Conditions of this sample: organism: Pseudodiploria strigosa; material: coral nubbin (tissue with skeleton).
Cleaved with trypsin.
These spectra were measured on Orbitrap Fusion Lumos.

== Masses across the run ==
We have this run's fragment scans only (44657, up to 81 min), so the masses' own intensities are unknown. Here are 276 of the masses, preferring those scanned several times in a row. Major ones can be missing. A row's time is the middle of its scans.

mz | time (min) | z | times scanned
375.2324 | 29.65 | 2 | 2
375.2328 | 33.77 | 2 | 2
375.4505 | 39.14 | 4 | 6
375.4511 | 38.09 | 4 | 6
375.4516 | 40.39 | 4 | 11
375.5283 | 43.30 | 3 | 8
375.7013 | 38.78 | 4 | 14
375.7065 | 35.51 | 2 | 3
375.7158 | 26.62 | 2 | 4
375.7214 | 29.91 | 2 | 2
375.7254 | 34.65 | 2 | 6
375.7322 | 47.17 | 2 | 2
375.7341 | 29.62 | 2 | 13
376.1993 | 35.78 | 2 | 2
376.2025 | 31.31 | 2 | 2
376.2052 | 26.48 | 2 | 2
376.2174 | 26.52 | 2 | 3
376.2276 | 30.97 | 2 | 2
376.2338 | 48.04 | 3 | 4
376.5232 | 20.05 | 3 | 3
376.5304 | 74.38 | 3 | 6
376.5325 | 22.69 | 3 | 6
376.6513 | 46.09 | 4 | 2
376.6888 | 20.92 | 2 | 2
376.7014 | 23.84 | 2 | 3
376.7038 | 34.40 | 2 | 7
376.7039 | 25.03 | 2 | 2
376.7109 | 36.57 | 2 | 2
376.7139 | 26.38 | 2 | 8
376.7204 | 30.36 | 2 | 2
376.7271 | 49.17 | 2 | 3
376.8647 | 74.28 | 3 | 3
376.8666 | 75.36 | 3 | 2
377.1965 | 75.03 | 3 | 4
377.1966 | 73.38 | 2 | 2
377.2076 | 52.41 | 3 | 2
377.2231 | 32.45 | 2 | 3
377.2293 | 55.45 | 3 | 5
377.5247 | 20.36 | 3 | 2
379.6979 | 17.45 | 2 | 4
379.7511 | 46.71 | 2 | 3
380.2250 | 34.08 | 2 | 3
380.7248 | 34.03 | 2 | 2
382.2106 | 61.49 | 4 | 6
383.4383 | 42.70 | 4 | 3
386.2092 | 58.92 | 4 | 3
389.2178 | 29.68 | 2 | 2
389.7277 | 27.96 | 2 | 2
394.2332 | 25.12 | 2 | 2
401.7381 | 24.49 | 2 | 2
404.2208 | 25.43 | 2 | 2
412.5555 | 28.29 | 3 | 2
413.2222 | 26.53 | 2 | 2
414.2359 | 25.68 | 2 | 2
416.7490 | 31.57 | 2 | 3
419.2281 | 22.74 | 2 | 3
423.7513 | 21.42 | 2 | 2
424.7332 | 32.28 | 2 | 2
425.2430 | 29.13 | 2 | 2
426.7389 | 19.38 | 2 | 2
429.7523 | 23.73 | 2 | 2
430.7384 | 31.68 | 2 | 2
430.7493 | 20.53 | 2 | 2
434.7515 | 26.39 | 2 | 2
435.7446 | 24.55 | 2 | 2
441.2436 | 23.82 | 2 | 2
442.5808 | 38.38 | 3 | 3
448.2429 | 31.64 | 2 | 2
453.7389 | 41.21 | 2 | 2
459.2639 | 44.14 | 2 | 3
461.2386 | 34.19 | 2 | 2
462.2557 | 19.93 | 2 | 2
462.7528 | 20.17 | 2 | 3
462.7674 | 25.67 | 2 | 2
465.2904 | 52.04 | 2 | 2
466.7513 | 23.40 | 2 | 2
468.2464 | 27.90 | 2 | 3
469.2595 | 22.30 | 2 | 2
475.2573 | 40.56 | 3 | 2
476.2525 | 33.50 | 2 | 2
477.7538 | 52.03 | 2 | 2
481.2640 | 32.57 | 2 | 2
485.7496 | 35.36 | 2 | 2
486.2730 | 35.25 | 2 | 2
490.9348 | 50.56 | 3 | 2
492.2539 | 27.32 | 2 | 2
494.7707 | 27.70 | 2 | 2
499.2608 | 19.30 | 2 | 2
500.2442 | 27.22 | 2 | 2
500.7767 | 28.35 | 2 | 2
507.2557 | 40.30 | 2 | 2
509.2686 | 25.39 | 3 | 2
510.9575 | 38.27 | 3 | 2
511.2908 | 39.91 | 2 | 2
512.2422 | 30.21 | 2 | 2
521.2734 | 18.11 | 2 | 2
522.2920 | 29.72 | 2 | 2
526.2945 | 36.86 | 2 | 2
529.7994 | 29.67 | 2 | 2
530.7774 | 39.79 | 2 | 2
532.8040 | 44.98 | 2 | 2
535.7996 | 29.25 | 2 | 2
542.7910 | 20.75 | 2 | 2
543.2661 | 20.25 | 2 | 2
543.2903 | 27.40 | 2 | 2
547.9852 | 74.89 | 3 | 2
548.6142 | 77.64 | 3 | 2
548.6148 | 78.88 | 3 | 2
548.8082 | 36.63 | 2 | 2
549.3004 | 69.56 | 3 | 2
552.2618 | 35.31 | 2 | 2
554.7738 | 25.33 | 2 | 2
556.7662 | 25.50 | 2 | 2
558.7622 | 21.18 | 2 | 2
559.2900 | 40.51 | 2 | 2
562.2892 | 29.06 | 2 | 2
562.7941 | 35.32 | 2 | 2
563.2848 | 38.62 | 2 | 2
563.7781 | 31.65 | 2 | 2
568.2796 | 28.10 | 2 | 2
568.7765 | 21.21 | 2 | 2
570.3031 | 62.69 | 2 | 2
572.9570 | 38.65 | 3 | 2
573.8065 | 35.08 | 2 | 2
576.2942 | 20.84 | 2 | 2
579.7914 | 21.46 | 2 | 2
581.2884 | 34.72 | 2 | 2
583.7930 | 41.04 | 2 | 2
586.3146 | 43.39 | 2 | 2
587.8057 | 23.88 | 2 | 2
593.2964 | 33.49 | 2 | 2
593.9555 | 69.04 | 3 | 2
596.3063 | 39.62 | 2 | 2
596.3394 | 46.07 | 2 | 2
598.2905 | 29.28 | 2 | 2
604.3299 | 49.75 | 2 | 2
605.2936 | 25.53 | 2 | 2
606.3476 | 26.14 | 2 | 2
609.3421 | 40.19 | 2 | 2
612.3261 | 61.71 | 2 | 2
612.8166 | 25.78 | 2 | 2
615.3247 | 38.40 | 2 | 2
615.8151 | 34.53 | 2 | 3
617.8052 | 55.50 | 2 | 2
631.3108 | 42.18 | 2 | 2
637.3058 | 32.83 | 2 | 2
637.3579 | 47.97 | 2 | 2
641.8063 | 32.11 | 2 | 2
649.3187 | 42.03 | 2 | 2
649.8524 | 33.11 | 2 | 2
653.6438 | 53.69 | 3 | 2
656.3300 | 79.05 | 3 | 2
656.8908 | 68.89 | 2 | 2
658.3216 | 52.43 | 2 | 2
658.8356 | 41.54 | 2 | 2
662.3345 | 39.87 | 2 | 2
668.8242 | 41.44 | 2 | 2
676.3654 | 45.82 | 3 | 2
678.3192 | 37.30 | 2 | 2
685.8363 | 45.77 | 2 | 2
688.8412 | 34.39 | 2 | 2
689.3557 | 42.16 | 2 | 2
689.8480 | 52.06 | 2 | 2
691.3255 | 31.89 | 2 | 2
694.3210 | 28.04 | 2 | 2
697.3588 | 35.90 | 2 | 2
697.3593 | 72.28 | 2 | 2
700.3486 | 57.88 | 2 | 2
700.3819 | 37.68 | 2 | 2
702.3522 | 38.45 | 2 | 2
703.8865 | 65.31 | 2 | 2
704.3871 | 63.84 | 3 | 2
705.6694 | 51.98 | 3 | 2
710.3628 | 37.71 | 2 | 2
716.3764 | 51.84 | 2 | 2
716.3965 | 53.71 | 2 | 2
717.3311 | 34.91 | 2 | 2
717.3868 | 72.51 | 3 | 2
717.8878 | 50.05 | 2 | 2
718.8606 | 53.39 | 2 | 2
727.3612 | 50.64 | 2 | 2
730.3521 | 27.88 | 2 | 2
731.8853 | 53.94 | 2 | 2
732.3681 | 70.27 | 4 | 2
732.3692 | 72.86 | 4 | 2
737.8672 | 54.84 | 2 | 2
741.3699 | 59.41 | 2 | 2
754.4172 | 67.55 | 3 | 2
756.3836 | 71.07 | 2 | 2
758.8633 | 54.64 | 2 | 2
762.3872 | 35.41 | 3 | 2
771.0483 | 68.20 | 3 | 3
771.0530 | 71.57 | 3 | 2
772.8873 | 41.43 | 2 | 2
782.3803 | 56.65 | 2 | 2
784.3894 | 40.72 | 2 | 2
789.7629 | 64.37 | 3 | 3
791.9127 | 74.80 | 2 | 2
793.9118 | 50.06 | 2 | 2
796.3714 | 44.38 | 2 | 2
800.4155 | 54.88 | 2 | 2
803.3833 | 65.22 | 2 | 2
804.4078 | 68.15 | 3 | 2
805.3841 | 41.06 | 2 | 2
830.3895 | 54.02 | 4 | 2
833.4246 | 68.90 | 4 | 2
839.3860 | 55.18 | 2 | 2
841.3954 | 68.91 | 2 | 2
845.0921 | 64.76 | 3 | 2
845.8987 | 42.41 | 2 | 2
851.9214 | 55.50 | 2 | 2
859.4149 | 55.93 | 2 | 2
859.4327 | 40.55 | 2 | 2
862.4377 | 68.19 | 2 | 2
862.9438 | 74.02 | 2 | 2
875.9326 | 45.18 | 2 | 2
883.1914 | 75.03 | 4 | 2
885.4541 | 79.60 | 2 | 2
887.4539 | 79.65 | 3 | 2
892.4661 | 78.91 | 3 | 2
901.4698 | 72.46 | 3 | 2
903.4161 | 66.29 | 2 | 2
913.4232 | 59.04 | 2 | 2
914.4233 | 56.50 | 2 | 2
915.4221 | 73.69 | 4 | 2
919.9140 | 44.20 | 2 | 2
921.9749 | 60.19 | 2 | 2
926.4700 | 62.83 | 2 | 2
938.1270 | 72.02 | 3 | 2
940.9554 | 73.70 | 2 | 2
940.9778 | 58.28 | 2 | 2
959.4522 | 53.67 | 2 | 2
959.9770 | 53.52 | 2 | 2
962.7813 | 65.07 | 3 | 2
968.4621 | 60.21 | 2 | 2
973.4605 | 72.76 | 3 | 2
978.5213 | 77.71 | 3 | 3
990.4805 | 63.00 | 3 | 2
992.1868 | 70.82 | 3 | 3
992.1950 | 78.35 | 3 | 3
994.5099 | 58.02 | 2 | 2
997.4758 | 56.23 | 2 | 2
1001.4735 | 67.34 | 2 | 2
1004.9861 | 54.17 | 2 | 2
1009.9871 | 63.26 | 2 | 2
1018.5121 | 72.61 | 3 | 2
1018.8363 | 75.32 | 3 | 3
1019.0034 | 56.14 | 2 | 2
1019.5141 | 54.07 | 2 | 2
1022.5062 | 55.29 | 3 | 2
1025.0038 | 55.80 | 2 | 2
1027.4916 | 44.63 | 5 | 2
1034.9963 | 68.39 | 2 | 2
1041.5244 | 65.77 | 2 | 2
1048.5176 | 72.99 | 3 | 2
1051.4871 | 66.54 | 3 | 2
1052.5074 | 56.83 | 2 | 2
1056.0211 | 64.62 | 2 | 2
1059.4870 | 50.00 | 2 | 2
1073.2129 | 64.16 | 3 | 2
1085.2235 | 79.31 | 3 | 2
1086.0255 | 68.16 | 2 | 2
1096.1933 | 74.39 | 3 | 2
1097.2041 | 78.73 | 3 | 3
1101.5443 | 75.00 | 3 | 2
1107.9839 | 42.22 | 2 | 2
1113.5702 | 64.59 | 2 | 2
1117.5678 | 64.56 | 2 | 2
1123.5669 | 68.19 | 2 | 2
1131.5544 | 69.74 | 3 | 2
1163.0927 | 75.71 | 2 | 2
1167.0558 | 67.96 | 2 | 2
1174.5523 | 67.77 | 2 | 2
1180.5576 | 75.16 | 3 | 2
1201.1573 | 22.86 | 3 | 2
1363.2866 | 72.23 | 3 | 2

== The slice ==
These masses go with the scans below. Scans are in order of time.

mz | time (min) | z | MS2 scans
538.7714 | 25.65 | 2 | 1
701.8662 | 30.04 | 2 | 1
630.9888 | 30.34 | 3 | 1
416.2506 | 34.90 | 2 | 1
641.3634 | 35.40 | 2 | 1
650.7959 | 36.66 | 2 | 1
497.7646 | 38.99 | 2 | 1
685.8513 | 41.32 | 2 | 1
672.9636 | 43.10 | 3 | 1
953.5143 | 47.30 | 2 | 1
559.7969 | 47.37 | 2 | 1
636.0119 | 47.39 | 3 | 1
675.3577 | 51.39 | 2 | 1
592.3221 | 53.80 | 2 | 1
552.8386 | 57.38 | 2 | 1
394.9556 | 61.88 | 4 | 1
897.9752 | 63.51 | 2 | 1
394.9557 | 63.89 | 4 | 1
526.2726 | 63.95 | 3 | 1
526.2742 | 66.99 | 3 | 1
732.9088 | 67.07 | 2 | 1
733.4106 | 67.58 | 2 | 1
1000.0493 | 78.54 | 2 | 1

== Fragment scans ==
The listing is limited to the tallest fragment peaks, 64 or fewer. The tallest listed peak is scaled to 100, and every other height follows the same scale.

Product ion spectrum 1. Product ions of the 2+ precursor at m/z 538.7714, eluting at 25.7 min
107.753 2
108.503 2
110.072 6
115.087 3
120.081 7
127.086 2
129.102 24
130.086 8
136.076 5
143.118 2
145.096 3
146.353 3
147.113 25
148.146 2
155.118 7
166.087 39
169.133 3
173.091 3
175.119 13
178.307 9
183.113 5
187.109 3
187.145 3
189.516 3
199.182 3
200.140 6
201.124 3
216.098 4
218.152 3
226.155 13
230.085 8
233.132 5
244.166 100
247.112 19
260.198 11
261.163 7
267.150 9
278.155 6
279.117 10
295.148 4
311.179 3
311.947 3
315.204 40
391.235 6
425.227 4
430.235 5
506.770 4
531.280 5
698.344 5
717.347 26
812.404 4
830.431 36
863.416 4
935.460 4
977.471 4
Leading candidate: VM[+15.9949]LGETDPAK
Match probability: 99%
Peak identities: {"129.102": "y1-H2O+", "130.086": "y1-NH3+", "147.113": "y1+", "183.113": "b2-CH4SO+", "200.140": "y2-H2O+", "201.124": "y2-NH3+", "218.152": "y2+", "247.112": "b2+", "315.204": "y3+", "430.235": "y4+", "506.770": "precursor-CH4SO++", "531.280": "y5+", "698.344": "b7-CH4SO+", "717.347": "y7+", "830.431": "y8+", "977.471": "y9+"}

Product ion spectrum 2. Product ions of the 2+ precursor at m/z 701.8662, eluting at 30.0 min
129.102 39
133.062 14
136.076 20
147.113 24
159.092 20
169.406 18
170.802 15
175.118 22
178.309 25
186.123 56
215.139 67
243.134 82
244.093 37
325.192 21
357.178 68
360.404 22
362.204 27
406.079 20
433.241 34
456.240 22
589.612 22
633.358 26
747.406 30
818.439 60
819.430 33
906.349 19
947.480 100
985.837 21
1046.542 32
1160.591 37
Leading candidate: IENVEANSLANTK
Match probability: 99%
Peak identities: {"129.102": "y1-H2O+", "147.113": "y1+", "215.139": "a2+", "243.134": "b2+", "244.093": "int. EN", "357.178": "b3+", "362.204": "y3+", "433.241": "y4+", "633.358": "y6+", "747.406": "y7+", "818.439": "y8+", "947.480": "y9+", "1046.542": "y10+", "1160.591": "y11+"}

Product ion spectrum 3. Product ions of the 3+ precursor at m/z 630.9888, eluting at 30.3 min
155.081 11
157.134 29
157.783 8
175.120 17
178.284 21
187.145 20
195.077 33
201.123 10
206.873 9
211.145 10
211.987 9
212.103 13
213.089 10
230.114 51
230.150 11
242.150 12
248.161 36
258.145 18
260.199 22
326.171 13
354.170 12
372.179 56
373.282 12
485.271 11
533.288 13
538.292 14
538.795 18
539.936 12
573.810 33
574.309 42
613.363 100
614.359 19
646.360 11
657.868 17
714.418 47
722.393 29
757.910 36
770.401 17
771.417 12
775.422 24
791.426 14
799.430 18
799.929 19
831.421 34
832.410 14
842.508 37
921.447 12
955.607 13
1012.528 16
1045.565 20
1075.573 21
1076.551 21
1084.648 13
Leading candidate: TQM[+15.9949]AETEEIKTPLQQK
Match probability: 99%
Peak identities: {"212.103": "b2-H2O+", "213.089": "b2-NH3+", "230.114": "b2+", "258.145": "y2-NH3+", "354.170": "int. EEI-H2O", "372.179": "int. EEI", "613.363": "y5+", "657.868": "y11++", "714.418": "y6+", "722.393": "y12++", "757.910": "y13++", "799.430": "y14-CH4SO++", "799.929": "y14-CH4SO++ isotope", "831.421": "y14++", "842.508": "y7+", "955.607": "y8+", "1084.648": "y9+"}

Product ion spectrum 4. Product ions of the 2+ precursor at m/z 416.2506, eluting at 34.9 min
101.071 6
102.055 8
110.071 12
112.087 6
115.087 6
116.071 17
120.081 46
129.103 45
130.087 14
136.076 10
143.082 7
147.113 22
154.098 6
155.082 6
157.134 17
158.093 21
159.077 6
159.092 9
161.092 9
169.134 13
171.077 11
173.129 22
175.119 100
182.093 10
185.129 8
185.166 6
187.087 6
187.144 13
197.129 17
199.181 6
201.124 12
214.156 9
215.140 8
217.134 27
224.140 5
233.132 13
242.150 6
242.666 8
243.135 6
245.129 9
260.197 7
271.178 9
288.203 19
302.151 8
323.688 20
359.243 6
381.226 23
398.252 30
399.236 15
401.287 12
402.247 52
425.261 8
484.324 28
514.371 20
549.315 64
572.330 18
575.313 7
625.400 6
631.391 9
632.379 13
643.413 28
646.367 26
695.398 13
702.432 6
Leading candidate: LAPFGVAR picked at isotope +1
Match probability: 75%
Peak identities: {"112.087": "Imm-R-NH3", "120.081": "Imm-F", "157.134": "a2+", "158.093": "y1-NH3+", "175.119": "y1+", "185.129": "b2+", "302.151": "int. PFG", "323.688": "y6++", "402.247": "y4+", "549.315": "y5+", "646.367": "y6+"}

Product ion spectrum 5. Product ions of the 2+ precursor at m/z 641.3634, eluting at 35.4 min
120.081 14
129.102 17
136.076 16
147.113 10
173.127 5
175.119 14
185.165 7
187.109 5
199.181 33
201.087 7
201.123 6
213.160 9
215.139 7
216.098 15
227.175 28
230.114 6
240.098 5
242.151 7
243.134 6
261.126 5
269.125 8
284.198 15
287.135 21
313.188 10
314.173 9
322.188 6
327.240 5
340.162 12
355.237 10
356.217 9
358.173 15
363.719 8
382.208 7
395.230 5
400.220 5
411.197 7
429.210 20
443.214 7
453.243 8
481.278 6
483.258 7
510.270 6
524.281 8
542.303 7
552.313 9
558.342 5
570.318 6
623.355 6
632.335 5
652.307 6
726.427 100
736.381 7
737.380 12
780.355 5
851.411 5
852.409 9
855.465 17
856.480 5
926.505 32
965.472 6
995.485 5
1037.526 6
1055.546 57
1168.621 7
Leading candidate: ILEAEPANAVVR
Match probability: 99%
Peak identities: {"175.119": "y1+", "199.181": "a2+", "201.087": "int. EA", "215.139": "int. LE-CO", "227.175": "b2+", "243.134": "int. LE", "314.173": "int. LEA", "356.217": "b3+", "363.719": "y7++", "443.214": "int. LEAE", "453.243": "int. PANAV", "552.313": "int. PANAVV", "558.342": "y5+", "726.427": "y7+", "855.465": "y8+", "926.505": "y9+", "1037.526": "y10-H2O+", "1055.546": "y10+", "1168.621": "y11+"}

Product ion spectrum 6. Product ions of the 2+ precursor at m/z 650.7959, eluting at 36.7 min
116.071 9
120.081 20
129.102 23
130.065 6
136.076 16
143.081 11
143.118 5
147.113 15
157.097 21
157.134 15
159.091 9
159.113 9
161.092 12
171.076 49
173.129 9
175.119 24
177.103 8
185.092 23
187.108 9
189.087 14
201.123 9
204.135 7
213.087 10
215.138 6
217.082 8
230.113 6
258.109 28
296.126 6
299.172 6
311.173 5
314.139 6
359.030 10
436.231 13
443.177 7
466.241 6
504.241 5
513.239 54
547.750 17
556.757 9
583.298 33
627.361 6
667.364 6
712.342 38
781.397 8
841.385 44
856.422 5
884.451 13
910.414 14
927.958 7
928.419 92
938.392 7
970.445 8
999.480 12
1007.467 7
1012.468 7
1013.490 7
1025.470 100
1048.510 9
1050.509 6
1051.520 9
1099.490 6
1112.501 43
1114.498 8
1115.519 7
Leading candidate: STSPSEEFFNR
Match probability: 99%
Peak identities: {"120.081": "Imm-F", "157.097": "int. SP-CO", "161.092": "a2+", "171.076": "b2-H2O+", "175.119": "y1+", "185.092": "int. SP", "189.087": "b2+", "217.082": "int. SE", "258.109": "b3-H2O+", "436.231": "y3+", "443.177": "int. PSEE", "513.239": "y8++", "547.750": "y9-H2O++", "556.757": "y9++", "583.298": "y4+", "712.342": "y5+", "841.385": "y6+", "910.414": "y7-H2O+", "928.419": "y7+", "1007.467": "y8-H2O+", "1025.470": "y8+", "1112.501": "y9+"}

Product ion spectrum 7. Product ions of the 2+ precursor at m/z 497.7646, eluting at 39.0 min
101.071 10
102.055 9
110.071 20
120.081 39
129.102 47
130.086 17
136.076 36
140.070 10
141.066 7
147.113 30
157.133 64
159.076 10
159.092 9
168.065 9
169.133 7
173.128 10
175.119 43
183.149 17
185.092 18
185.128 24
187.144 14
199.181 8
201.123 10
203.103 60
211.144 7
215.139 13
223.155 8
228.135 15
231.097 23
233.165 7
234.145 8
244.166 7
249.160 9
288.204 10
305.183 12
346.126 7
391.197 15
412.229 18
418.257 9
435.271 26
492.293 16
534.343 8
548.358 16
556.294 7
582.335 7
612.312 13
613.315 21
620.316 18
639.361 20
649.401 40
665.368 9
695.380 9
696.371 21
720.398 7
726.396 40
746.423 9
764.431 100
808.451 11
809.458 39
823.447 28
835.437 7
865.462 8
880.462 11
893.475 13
Leading candidate: TEDTIFLR
Match probability: 98%
Peak identities: {"102.055": "Imm-E", "120.081": "Imm-F", "175.119": "y1+", "203.103": "a2+", "231.097": "b2+", "288.204": "y2+", "346.126": "b3+", "435.271": "y3+", "548.358": "y4+", "649.401": "y5+", "746.423": "y6-H2O+", "764.431": "y6+", "893.475": "y7+"}

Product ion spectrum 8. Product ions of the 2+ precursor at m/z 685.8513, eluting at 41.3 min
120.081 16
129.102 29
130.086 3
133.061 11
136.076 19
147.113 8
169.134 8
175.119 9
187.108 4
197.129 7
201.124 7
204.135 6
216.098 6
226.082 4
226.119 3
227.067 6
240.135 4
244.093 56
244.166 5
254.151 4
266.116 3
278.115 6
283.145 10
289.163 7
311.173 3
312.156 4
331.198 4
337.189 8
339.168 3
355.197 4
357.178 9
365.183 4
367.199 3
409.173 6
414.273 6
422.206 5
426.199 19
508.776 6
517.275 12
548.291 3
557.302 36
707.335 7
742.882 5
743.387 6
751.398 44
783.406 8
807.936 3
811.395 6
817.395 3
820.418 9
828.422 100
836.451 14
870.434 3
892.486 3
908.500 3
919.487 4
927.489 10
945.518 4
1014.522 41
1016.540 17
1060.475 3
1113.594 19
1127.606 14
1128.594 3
Leading candidate: none found

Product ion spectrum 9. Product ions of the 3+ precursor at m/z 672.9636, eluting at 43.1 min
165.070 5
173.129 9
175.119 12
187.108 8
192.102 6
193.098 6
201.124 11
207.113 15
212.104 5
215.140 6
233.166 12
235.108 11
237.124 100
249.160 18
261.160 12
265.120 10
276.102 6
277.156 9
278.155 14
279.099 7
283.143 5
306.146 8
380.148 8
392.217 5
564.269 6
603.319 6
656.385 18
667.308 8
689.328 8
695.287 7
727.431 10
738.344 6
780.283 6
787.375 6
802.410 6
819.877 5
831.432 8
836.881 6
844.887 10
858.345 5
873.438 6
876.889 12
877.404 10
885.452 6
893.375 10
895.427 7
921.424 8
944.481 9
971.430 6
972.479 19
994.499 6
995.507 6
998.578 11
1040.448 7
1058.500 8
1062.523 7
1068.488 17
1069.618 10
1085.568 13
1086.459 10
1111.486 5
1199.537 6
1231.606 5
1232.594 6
Leading candidate: TYDVNNDHYLDLM[+15.9949]EMK
Match probability: 85%
Peak identities: {"237.124": "a2+", "265.120": "b2+", "278.155": "y2+", "380.148": "b3+", "603.319": "y5-CH4SO+", "831.432": "y7-CH4SO+", "844.887": "y14-CH4SO++", "876.889": "y14++", "895.427": "y7+", "994.499": "y8-CH4SO+", "995.507": "y8-CH4SO+ isotope", "1058.500": "y8+"}

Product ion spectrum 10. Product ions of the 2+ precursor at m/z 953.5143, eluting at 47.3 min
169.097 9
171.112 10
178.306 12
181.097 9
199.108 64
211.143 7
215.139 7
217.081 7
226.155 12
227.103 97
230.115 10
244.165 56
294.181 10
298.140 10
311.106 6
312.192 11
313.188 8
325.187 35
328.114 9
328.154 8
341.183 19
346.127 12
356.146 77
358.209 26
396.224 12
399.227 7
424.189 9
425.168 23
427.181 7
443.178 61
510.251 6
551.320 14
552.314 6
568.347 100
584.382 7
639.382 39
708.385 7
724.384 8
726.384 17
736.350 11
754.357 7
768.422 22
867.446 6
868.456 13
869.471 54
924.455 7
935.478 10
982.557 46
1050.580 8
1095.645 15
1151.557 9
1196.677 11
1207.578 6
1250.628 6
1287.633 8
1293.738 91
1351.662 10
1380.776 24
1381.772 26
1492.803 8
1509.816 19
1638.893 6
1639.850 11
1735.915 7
Leading candidate: VAPEESPTLLTEAPLNPK
Match probability: 99%
Peak identities: {"169.097": "int. AP", "171.112": "b2+", "181.097": "int. PT-H2O", "199.108": "int. PT", "211.143": "int. PL", "215.139": "int. TL", "217.081": "int. ES", "226.155": "y2-H2O+", "227.103": "int. PE", "244.165": "y2+", "294.181": "int. PTL-H2O", "298.140": "int. APE", "312.192": "int. PTL", "325.187": "int. PLN", "328.114": "int. EES-H2O", "341.183": "y3-NH3+", "346.127": "int. EES", "356.146": "int. PEE", "358.209": "y3+", "396.224": "int. APLN", "399.227": "int. SPTL", "427.181": "int. APEE", "443.178": "int. PEES", "551.320": "y5-NH3+", "568.347": "y5+", "639.382": "y6+", "768.422": "y7+", "868.456": "y16++", "869.471": "y8+", "924.455": "b9+", "982.557": "y9+", "1095.645": "y10+", "1196.677": "y11+", "1293.738": "y12+", "1380.776": "y13+", "1381.772": "y13+ isotope", "1492.803": "y14-NH3+", "1509.816": "y14+", "1735.915": "y16+"}

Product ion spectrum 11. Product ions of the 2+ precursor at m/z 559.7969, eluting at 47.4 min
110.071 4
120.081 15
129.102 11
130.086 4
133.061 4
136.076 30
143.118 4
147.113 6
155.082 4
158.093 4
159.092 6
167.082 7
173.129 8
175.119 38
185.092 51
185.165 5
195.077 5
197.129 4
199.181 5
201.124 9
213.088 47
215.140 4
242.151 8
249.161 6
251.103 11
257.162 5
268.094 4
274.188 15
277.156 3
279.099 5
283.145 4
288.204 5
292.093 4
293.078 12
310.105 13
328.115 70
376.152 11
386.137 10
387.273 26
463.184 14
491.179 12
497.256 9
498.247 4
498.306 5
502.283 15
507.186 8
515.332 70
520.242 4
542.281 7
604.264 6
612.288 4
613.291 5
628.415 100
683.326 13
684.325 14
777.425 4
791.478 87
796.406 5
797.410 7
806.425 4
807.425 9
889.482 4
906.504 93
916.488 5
Leading candidate: DPDYLQIVR
Match probability: 99%
Peak identities: {"136.076": "Imm-Y", "158.093": "y1-NH3+", "175.119": "y1+", "185.092": "a2+", "195.077": "b2-H2O+", "213.088": "b2+", "242.151": "int. LQ", "249.161": "int. YL-CO", "251.103": "int. DY-CO", "257.162": "y2-NH3+", "274.188": "y2+", "277.156": "int. YL", "279.099": "int. DY", "310.105": "b3-H2O+", "328.115": "b3+", "376.152": "int. PDY", "387.273": "y3+", "463.184": "a4+", "491.179": "b4+", "498.306": "y4-NH3+", "502.283": "y8++", "515.332": "y4+", "520.242": "int. DYLQ", "604.264": "b5+", "628.415": "y5+", "791.478": "y6+", "889.482": "y7-NH3+", "906.504": "y7+"}

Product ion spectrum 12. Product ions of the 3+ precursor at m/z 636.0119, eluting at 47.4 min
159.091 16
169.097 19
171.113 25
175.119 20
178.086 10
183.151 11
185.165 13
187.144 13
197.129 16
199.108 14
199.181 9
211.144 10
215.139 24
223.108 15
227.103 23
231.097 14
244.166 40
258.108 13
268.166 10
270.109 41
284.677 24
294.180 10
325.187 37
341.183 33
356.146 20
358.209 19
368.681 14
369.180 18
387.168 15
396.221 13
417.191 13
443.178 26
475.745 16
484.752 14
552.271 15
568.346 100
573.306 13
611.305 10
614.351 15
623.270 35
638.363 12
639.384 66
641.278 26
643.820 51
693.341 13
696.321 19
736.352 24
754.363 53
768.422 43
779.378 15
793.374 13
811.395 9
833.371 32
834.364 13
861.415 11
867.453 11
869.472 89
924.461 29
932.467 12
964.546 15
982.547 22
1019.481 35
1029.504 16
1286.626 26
Same neutral mass as scan 10, at another charge and at about the same time. The peaks in common include that scan's b9+, y2+, y3+, y5+, y6+, y7+, y8+ and y9+.
Leading candidate: VAPEESPTLLTEAPLNPK
Match probability: 99%
Peak identities: {"171.113": "b2+", "244.166": "y2+", "268.166": "b3+", "284.677": "y5++", "325.187": "int. PLN", "341.183": "y3-NH3+", "356.146": "int. PEE", "358.209": "y3+", "443.178": "int. PEES", "568.346": "y5+", "638.363": "y12-H2O++", "639.384": "y6+", "641.278": "int. PEESPT", "768.422": "y7+", "793.374": "b8-H2O+", "869.472": "y8+", "924.461": "b9+", "964.546": "y9-H2O+", "982.547": "y9+"}

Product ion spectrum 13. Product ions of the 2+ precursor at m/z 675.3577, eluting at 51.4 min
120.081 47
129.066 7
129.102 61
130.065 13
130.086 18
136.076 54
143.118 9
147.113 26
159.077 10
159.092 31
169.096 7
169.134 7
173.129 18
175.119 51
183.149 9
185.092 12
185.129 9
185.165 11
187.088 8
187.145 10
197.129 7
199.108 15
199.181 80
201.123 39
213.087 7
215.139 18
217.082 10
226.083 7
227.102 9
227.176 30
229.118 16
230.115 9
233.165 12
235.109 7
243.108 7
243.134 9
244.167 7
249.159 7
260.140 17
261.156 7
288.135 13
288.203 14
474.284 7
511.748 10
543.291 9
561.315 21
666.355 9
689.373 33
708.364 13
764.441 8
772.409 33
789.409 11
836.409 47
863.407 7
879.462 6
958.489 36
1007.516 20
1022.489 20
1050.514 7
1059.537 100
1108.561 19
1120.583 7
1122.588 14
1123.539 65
Leading candidate: IITWM[+15.9949]QSWIR
Match probability: 99%
Peak identities: {"159.092": "Imm-W", "175.119": "y1+", "199.181": "a2+", "227.176": "b2+", "288.203": "y2+", "474.284": "y3+", "511.748": "y7++", "561.315": "y4+", "666.355": "precursor-H2O++", "689.373": "y5+", "772.409": "y6-CH4SO+", "836.409": "y6+", "958.489": "y7-CH4SO+", "1022.489": "y7+", "1059.537": "y8-CH4SO+", "1123.539": "y8+"}

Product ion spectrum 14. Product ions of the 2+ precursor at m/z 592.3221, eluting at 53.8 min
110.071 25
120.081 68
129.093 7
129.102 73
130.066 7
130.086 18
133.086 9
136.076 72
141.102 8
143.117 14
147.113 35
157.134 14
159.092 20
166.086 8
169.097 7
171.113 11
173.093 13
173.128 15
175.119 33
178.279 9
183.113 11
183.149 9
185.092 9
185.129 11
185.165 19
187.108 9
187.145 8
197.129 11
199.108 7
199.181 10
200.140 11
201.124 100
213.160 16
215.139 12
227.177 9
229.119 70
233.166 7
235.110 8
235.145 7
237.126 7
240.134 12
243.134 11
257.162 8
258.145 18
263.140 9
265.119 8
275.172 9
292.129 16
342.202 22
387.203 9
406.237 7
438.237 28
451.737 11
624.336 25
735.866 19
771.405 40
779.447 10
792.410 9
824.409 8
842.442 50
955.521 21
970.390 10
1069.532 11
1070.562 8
Leading candidate: DLLAFSVYQK
Match probability: 99%
Peak identities: {"120.081": "Imm-F", "129.102": "y1-H2O+", "130.086": "y1-NH3+", "136.076": "Imm-Y", "147.113": "y1+", "157.134": "int. LA-CO", "169.097": "int. SV-H2O", "185.129": "int. LA", "187.108": "int. SV", "199.181": "int. LL-CO", "201.124": "a2+", "227.177": "int. LL", "229.119": "b2+", "235.110": "int. FS", "235.145": "int. VY-CO", "257.162": "y2-H2O+", "258.145": "y2-NH3+", "263.140": "int. VY", "275.172": "y2+", "292.129": "int. YQ", "342.202": "b3+", "438.237": "y3+", "624.336": "y5+", "771.405": "y6+", "842.442": "y7+", "955.521": "y8+"}

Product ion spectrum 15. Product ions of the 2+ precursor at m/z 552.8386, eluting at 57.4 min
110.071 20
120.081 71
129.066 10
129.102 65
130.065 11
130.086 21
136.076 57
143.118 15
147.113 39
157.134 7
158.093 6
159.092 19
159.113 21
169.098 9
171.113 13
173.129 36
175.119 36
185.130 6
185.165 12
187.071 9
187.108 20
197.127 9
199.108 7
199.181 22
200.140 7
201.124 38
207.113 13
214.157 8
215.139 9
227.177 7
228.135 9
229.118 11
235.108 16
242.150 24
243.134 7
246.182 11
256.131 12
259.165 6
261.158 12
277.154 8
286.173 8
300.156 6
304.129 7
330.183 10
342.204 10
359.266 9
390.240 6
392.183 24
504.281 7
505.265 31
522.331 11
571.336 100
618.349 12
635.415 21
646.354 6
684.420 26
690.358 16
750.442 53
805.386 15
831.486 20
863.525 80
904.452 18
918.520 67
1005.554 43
Leading candidate: AGILDLYLVK
Match probability: 99%
Peak identities: {"129.066": "b2+", "129.102": "y1-H2O+", "130.086": "y1-NH3+", "136.076": "Imm-Y", "147.113": "y1+", "214.157": "a3+", "242.150": "b3+", "246.182": "y2+", "342.204": "int. ILD", "359.266": "y3+", "390.240": "int. LYL", "392.183": "int. DLY", "505.265": "int. LDLY", "522.331": "y4+", "635.415": "y5+", "750.442": "y6+", "863.525": "y7+"}
Likely also present: VSSFLPWIR (2+), giving y1+ 175.119, b2+ 187.108, y4+ 571.336, y5+ 684.420, y6+ 831.486, y7+ 918.520, y8+ 1005.554

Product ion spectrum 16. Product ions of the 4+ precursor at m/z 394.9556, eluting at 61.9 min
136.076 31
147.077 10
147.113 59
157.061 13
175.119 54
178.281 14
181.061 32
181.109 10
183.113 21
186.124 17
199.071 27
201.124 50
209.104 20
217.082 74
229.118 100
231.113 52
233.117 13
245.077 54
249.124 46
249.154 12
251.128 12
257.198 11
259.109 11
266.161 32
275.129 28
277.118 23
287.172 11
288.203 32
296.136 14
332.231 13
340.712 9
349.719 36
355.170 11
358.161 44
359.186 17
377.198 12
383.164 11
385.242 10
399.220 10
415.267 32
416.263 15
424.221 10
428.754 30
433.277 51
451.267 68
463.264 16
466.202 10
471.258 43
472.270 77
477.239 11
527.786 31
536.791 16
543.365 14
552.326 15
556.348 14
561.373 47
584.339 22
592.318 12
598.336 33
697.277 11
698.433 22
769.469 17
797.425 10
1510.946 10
Leading candidate: LDEFESSAHKTGKK
Match probability: 99%
Peak identities: {"147.113": "y1+", "201.124": "a2+", "229.118": "b2+", "257.198": "y2-H2O+", "287.172": "int. KTG", "296.136": "int. SAH", "332.231": "y3+", "340.712": "y6-H2O++", "349.719": "y6++", "358.161": "b3+", "385.242": "y7++", "415.267": "y4-H2O+", "428.754": "y8++", "433.277": "y4+", "463.264": "y9-H2O++", "472.270": "y9++", "527.786": "y10-H2O++", "536.791": "y10++", "543.365": "y5-H2O+", "561.373": "y5+", "698.433": "y6+", "769.469": "y7+"}

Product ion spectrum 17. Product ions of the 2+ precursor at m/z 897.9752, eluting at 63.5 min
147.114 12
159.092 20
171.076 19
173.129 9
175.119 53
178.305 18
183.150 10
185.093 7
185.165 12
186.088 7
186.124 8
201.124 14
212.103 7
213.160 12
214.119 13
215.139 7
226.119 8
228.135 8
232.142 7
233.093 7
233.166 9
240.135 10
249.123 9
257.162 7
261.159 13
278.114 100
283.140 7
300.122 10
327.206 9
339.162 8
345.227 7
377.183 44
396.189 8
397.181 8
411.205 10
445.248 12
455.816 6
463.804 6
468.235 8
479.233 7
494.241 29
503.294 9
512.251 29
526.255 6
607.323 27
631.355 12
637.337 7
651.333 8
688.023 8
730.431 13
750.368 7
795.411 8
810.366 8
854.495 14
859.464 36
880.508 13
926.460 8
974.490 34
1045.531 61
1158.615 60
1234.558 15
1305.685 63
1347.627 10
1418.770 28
Leading candidate: YNVLFIADEVQTGLGR
Match probability: 99%
Peak identities: {"175.119": "y1+", "185.165": "int. VL-CO", "186.124": "int. NV-CO", "213.160": "int. VL", "214.119": "int. NV", "228.135": "int. VQ", "232.142": "y2+", "233.166": "int. LF-CO", "261.159": "int. LF", "278.114": "b2+", "327.206": "int. NVL", "345.227": "y3+", "377.183": "b3+", "479.233": "y9-NH3++", "503.294": "y5+", "631.355": "y6+", "637.337": "b5+", "859.464": "y8+", "974.490": "y9+", "1045.531": "y10+", "1158.615": "y11+", "1305.685": "y12+", "1418.770": "y13+"}

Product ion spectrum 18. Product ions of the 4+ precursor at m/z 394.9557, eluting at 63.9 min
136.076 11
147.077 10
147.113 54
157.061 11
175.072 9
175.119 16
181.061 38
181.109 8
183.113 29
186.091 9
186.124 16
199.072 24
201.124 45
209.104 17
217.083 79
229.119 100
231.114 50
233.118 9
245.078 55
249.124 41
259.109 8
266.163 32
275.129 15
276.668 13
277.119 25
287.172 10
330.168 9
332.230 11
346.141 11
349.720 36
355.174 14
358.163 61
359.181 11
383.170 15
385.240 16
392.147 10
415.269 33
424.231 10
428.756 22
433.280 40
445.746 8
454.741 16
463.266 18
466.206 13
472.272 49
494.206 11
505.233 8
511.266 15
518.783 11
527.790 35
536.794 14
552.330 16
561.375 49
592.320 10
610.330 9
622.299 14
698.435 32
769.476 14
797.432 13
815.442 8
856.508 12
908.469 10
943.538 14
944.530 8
Same precursor as scan 16, but 2 min later. Recurring here: that scan's y5+, y6+, y6++, y7+, y7++, y8++, y9++ and y10++.
Leading candidate: LDEFESSAHKTGKK
Match probability: 99%
Peak identities: {"147.077": "int. SS-CO", "147.113": "y1+", "157.061": "int. SS-H2O", "175.072": "int. SS", "181.109": "int. AH-CO", "186.124": "int. GK", "199.072": "int. ES-H2O", "201.124": "a2+", "209.104": "int. AH", "217.083": "int. ES", "229.119": "b2+", "245.078": "int. DE", "249.124": "int. EF-CO", "259.109": "int. EF-H2O", "266.163": "int. HK", "277.119": "int. EF", "287.172": "int. KTG", "330.168": "a3+", "332.230": "y3+", "349.720": "y6++", "358.163": "b3+", "383.170": "int. SSAH", "385.240": "y7++", "392.147": "int. DEF", "415.269": "y4-H2O+", "424.231": "int. SAHK", "428.756": "y8++", "433.280": "y4+", "463.266": "y9-H2O++", "472.272": "y9++", "505.233": "b4+", "527.790": "y10-H2O++", "536.794": "y10++", "561.375": "y5+", "610.330": "y11++", "698.435": "y6+", "769.476": "y7+", "856.508": "y8+", "943.538": "y9+"}

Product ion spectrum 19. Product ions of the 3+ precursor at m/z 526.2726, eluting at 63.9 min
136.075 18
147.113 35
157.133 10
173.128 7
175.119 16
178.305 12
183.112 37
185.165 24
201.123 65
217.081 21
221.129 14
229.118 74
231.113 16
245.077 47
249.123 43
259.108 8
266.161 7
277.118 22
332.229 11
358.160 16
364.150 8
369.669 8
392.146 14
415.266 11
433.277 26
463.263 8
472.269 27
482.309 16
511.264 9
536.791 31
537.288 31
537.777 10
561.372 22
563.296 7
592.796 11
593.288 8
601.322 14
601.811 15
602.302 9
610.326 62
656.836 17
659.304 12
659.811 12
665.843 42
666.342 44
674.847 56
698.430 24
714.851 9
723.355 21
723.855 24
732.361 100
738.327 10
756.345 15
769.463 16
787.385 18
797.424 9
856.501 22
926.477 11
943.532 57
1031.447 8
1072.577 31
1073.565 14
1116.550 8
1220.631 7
The same neutral mass as scan 18, at another charge and at about the same time. Recurring here: that scan's y5+, y6+, y7+, y8+, y9+, y9++, y10++ and y11++.
Leading candidate: LDEFESSAHKTGKK
Match probability: 99%
Peak identities: {"147.113": "y1+", "201.123": "a2+", "217.081": "int. ES", "229.118": "b2+", "245.077": "int. DE", "249.123": "int. EF-CO", "259.108": "int. EF-H2O", "266.161": "int. HK", "277.118": "int. EF", "332.229": "y3+", "358.160": "b3+", "364.150": "int. FES", "392.146": "int. DEF", "415.266": "y4-H2O+", "433.277": "y4+", "463.263": "y9-H2O++", "472.269": "y9++", "536.791": "y10++", "537.288": "y10++ isotope", "561.372": "y5+", "601.322": "y11-H2O++", "601.811": "y11-NH3++", "610.326": "y11++", "665.843": "y12-H2O++", "666.342": "y12-H2O++ isotope", "674.847": "y12++", "698.430": "y6+", "723.355": "y13-H2O++", "723.855": "y13-H2O++ isotope", "732.361": "y13++", "769.463": "y7+", "856.501": "y8+", "943.532": "y9+", "1072.577": "y10+"}

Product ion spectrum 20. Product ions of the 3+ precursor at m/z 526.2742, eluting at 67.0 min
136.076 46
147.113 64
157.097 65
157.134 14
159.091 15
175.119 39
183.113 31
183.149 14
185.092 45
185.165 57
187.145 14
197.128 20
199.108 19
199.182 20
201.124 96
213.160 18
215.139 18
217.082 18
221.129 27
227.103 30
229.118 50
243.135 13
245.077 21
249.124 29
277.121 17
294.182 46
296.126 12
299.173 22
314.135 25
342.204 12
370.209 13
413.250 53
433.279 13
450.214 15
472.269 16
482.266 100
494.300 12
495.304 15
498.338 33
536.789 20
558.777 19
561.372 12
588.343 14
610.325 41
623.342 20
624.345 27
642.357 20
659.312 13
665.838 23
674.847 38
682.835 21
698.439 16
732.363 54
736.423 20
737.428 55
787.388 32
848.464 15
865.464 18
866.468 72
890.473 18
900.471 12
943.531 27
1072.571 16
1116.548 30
The same precursor as scan 19, but 3 min later. Shared peaks include that scan's y5+, y9+, y9++, y10+, y10++, y11++, y12++ and y13++.
Leading candidate: LDEFESSAHKTGKK
Match probability: 99%
Peak identities: {"147.113": "y1+", "201.124": "a2+", "229.118": "b2+", "433.279": "y4+", "472.269": "y9++", "536.789": "y10++", "561.372": "y5+", "610.325": "y11++", "665.838": "y12-H2O++", "674.847": "y12++", "732.363": "y13++", "943.531": "y9+", "1072.571": "y10+"}

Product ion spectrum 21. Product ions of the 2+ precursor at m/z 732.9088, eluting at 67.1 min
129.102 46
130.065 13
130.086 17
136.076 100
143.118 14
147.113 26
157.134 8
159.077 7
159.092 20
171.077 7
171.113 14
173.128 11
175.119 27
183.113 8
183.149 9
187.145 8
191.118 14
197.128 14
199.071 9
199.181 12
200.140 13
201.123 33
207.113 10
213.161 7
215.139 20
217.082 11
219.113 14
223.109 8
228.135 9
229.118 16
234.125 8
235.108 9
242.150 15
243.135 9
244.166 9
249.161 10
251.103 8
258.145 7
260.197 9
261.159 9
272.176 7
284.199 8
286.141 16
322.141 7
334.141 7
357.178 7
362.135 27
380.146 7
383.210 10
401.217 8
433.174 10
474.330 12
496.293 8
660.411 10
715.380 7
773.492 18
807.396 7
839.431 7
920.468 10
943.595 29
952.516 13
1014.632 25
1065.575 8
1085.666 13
Leading candidate: ESYAAGILWTIIK
Match probability: 99%
Peak identities: {"129.102": "y1-H2O+", "130.086": "y1-NH3+", "136.076": "Imm-Y", "147.113": "y1+", "159.092": "Imm-W", "199.071": "b2-H2O+", "217.082": "b2+", "242.150": "int. AGI", "260.197": "y2+", "284.199": "int. GIL", "322.141": "int. SYA", "362.135": "b3-H2O+", "380.146": "b3+", "383.210": "int. LWT-H2O", "401.217": "int. LWT", "433.174": "b4-H2O+", "474.330": "y4+", "660.411": "y5+", "773.492": "y6+", "943.595": "y8+", "1014.632": "y9+", "1085.666": "y10+"}

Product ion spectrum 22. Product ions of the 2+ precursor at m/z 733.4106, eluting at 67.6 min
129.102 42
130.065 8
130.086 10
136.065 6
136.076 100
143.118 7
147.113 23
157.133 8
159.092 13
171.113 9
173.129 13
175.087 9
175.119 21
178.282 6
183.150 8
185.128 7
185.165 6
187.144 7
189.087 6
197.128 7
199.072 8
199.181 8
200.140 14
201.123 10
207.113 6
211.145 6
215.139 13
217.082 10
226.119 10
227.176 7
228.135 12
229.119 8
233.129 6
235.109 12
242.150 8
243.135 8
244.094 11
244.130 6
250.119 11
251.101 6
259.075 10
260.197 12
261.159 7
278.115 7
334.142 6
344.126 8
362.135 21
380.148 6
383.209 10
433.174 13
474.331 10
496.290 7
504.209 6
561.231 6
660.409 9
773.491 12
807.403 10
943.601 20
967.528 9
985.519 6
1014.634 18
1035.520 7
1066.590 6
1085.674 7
Leading candidate: ESYAAGILWTIIK picked at isotope +1
Match probability: 99%
Peak identities: {"129.102": "y1-H2O+", "130.086": "y1-NH3+", "136.076": "Imm-Y", "143.118": "int. GI-CO", "147.113": "y1+", "159.092": "Imm-W", "171.113": "int. GI", "187.144": "int. TI-CO", "189.087": "a2+", "197.128": "int. TI-H2O", "199.072": "b2-H2O+", "199.181": "int. IL-CO", "207.113": "int. YA-CO", "215.139": "int. TI", "217.082": "b2+", "227.176": "int. IL", "235.109": "int. YA", "242.150": "int. AGI", "251.101": "int. SY", "260.197": "y2+", "362.135": "b3-H2O+", "380.148": "b3+", "433.174": "b4-H2O+", "474.331": "y4+", "504.209": "b5-H2O+", "561.231": "b6-H2O+", "660.409": "y5+", "773.491": "y6+", "943.601": "y8+", "1014.634": "y9+", "1085.674": "y10+"}

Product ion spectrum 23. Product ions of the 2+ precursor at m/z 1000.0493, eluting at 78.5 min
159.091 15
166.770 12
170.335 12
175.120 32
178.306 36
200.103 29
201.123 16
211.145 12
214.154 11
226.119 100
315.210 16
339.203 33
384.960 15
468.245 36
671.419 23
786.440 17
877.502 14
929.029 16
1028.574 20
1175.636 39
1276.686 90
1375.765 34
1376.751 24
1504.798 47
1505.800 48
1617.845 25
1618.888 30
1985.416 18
Leading candidate: GVPQIEVTFEIDVNGILR
Match probability: 90%
Peak identities: {"175.120": "y1+", "339.203": "int. PQI", "468.245": "int. PQIE", "671.419": "y6+", "786.440": "y7+", "1028.574": "y9+", "1175.636": "y10+", "1276.686": "y11+", "1375.765": "y12+", "1504.798": "y13+", "1505.800": "y13+ isotope"}

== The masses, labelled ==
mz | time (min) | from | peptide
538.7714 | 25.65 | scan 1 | VM[+15.9949]LGETDPAK
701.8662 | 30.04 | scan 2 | IENVEANSLANTK
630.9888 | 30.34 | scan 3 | TQM[+15.9949]AETEEIKTPLQQK
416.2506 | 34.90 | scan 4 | LAPFGVAR picked at isotope +1 (uncertain)
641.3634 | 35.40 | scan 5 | ILEAEPANAVVR
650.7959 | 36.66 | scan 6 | STSPSEEFFNR
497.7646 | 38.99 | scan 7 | TEDTIFLR
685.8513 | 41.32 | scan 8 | not assigned
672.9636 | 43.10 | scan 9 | TYDVNNDHYLDLM[+15.9949]EMK
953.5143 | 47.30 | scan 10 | VAPEESPTLLTEAPLNPK
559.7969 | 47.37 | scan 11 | DPDYLQIVR
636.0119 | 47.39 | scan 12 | VAPEESPTLLTEAPLNPK
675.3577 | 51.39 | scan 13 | IITWM[+15.9949]QSWIR
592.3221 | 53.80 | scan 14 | DLLAFSVYQK
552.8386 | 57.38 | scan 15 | AGILDLYLVK
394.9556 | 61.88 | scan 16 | LDEFESSAHKTGKK
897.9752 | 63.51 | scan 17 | YNVLFIADEVQTGLGR
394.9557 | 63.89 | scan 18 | LDEFESSAHKTGKK
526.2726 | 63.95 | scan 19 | LDEFESSAHKTGKK
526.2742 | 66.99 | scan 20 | LDEFESSAHKTGKK
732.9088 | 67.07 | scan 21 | ESYAAGILWTIIK
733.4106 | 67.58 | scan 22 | ESYAAGILWTIIK picked at isotope +1
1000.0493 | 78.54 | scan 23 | GVPQIEVTFEIDVNGILR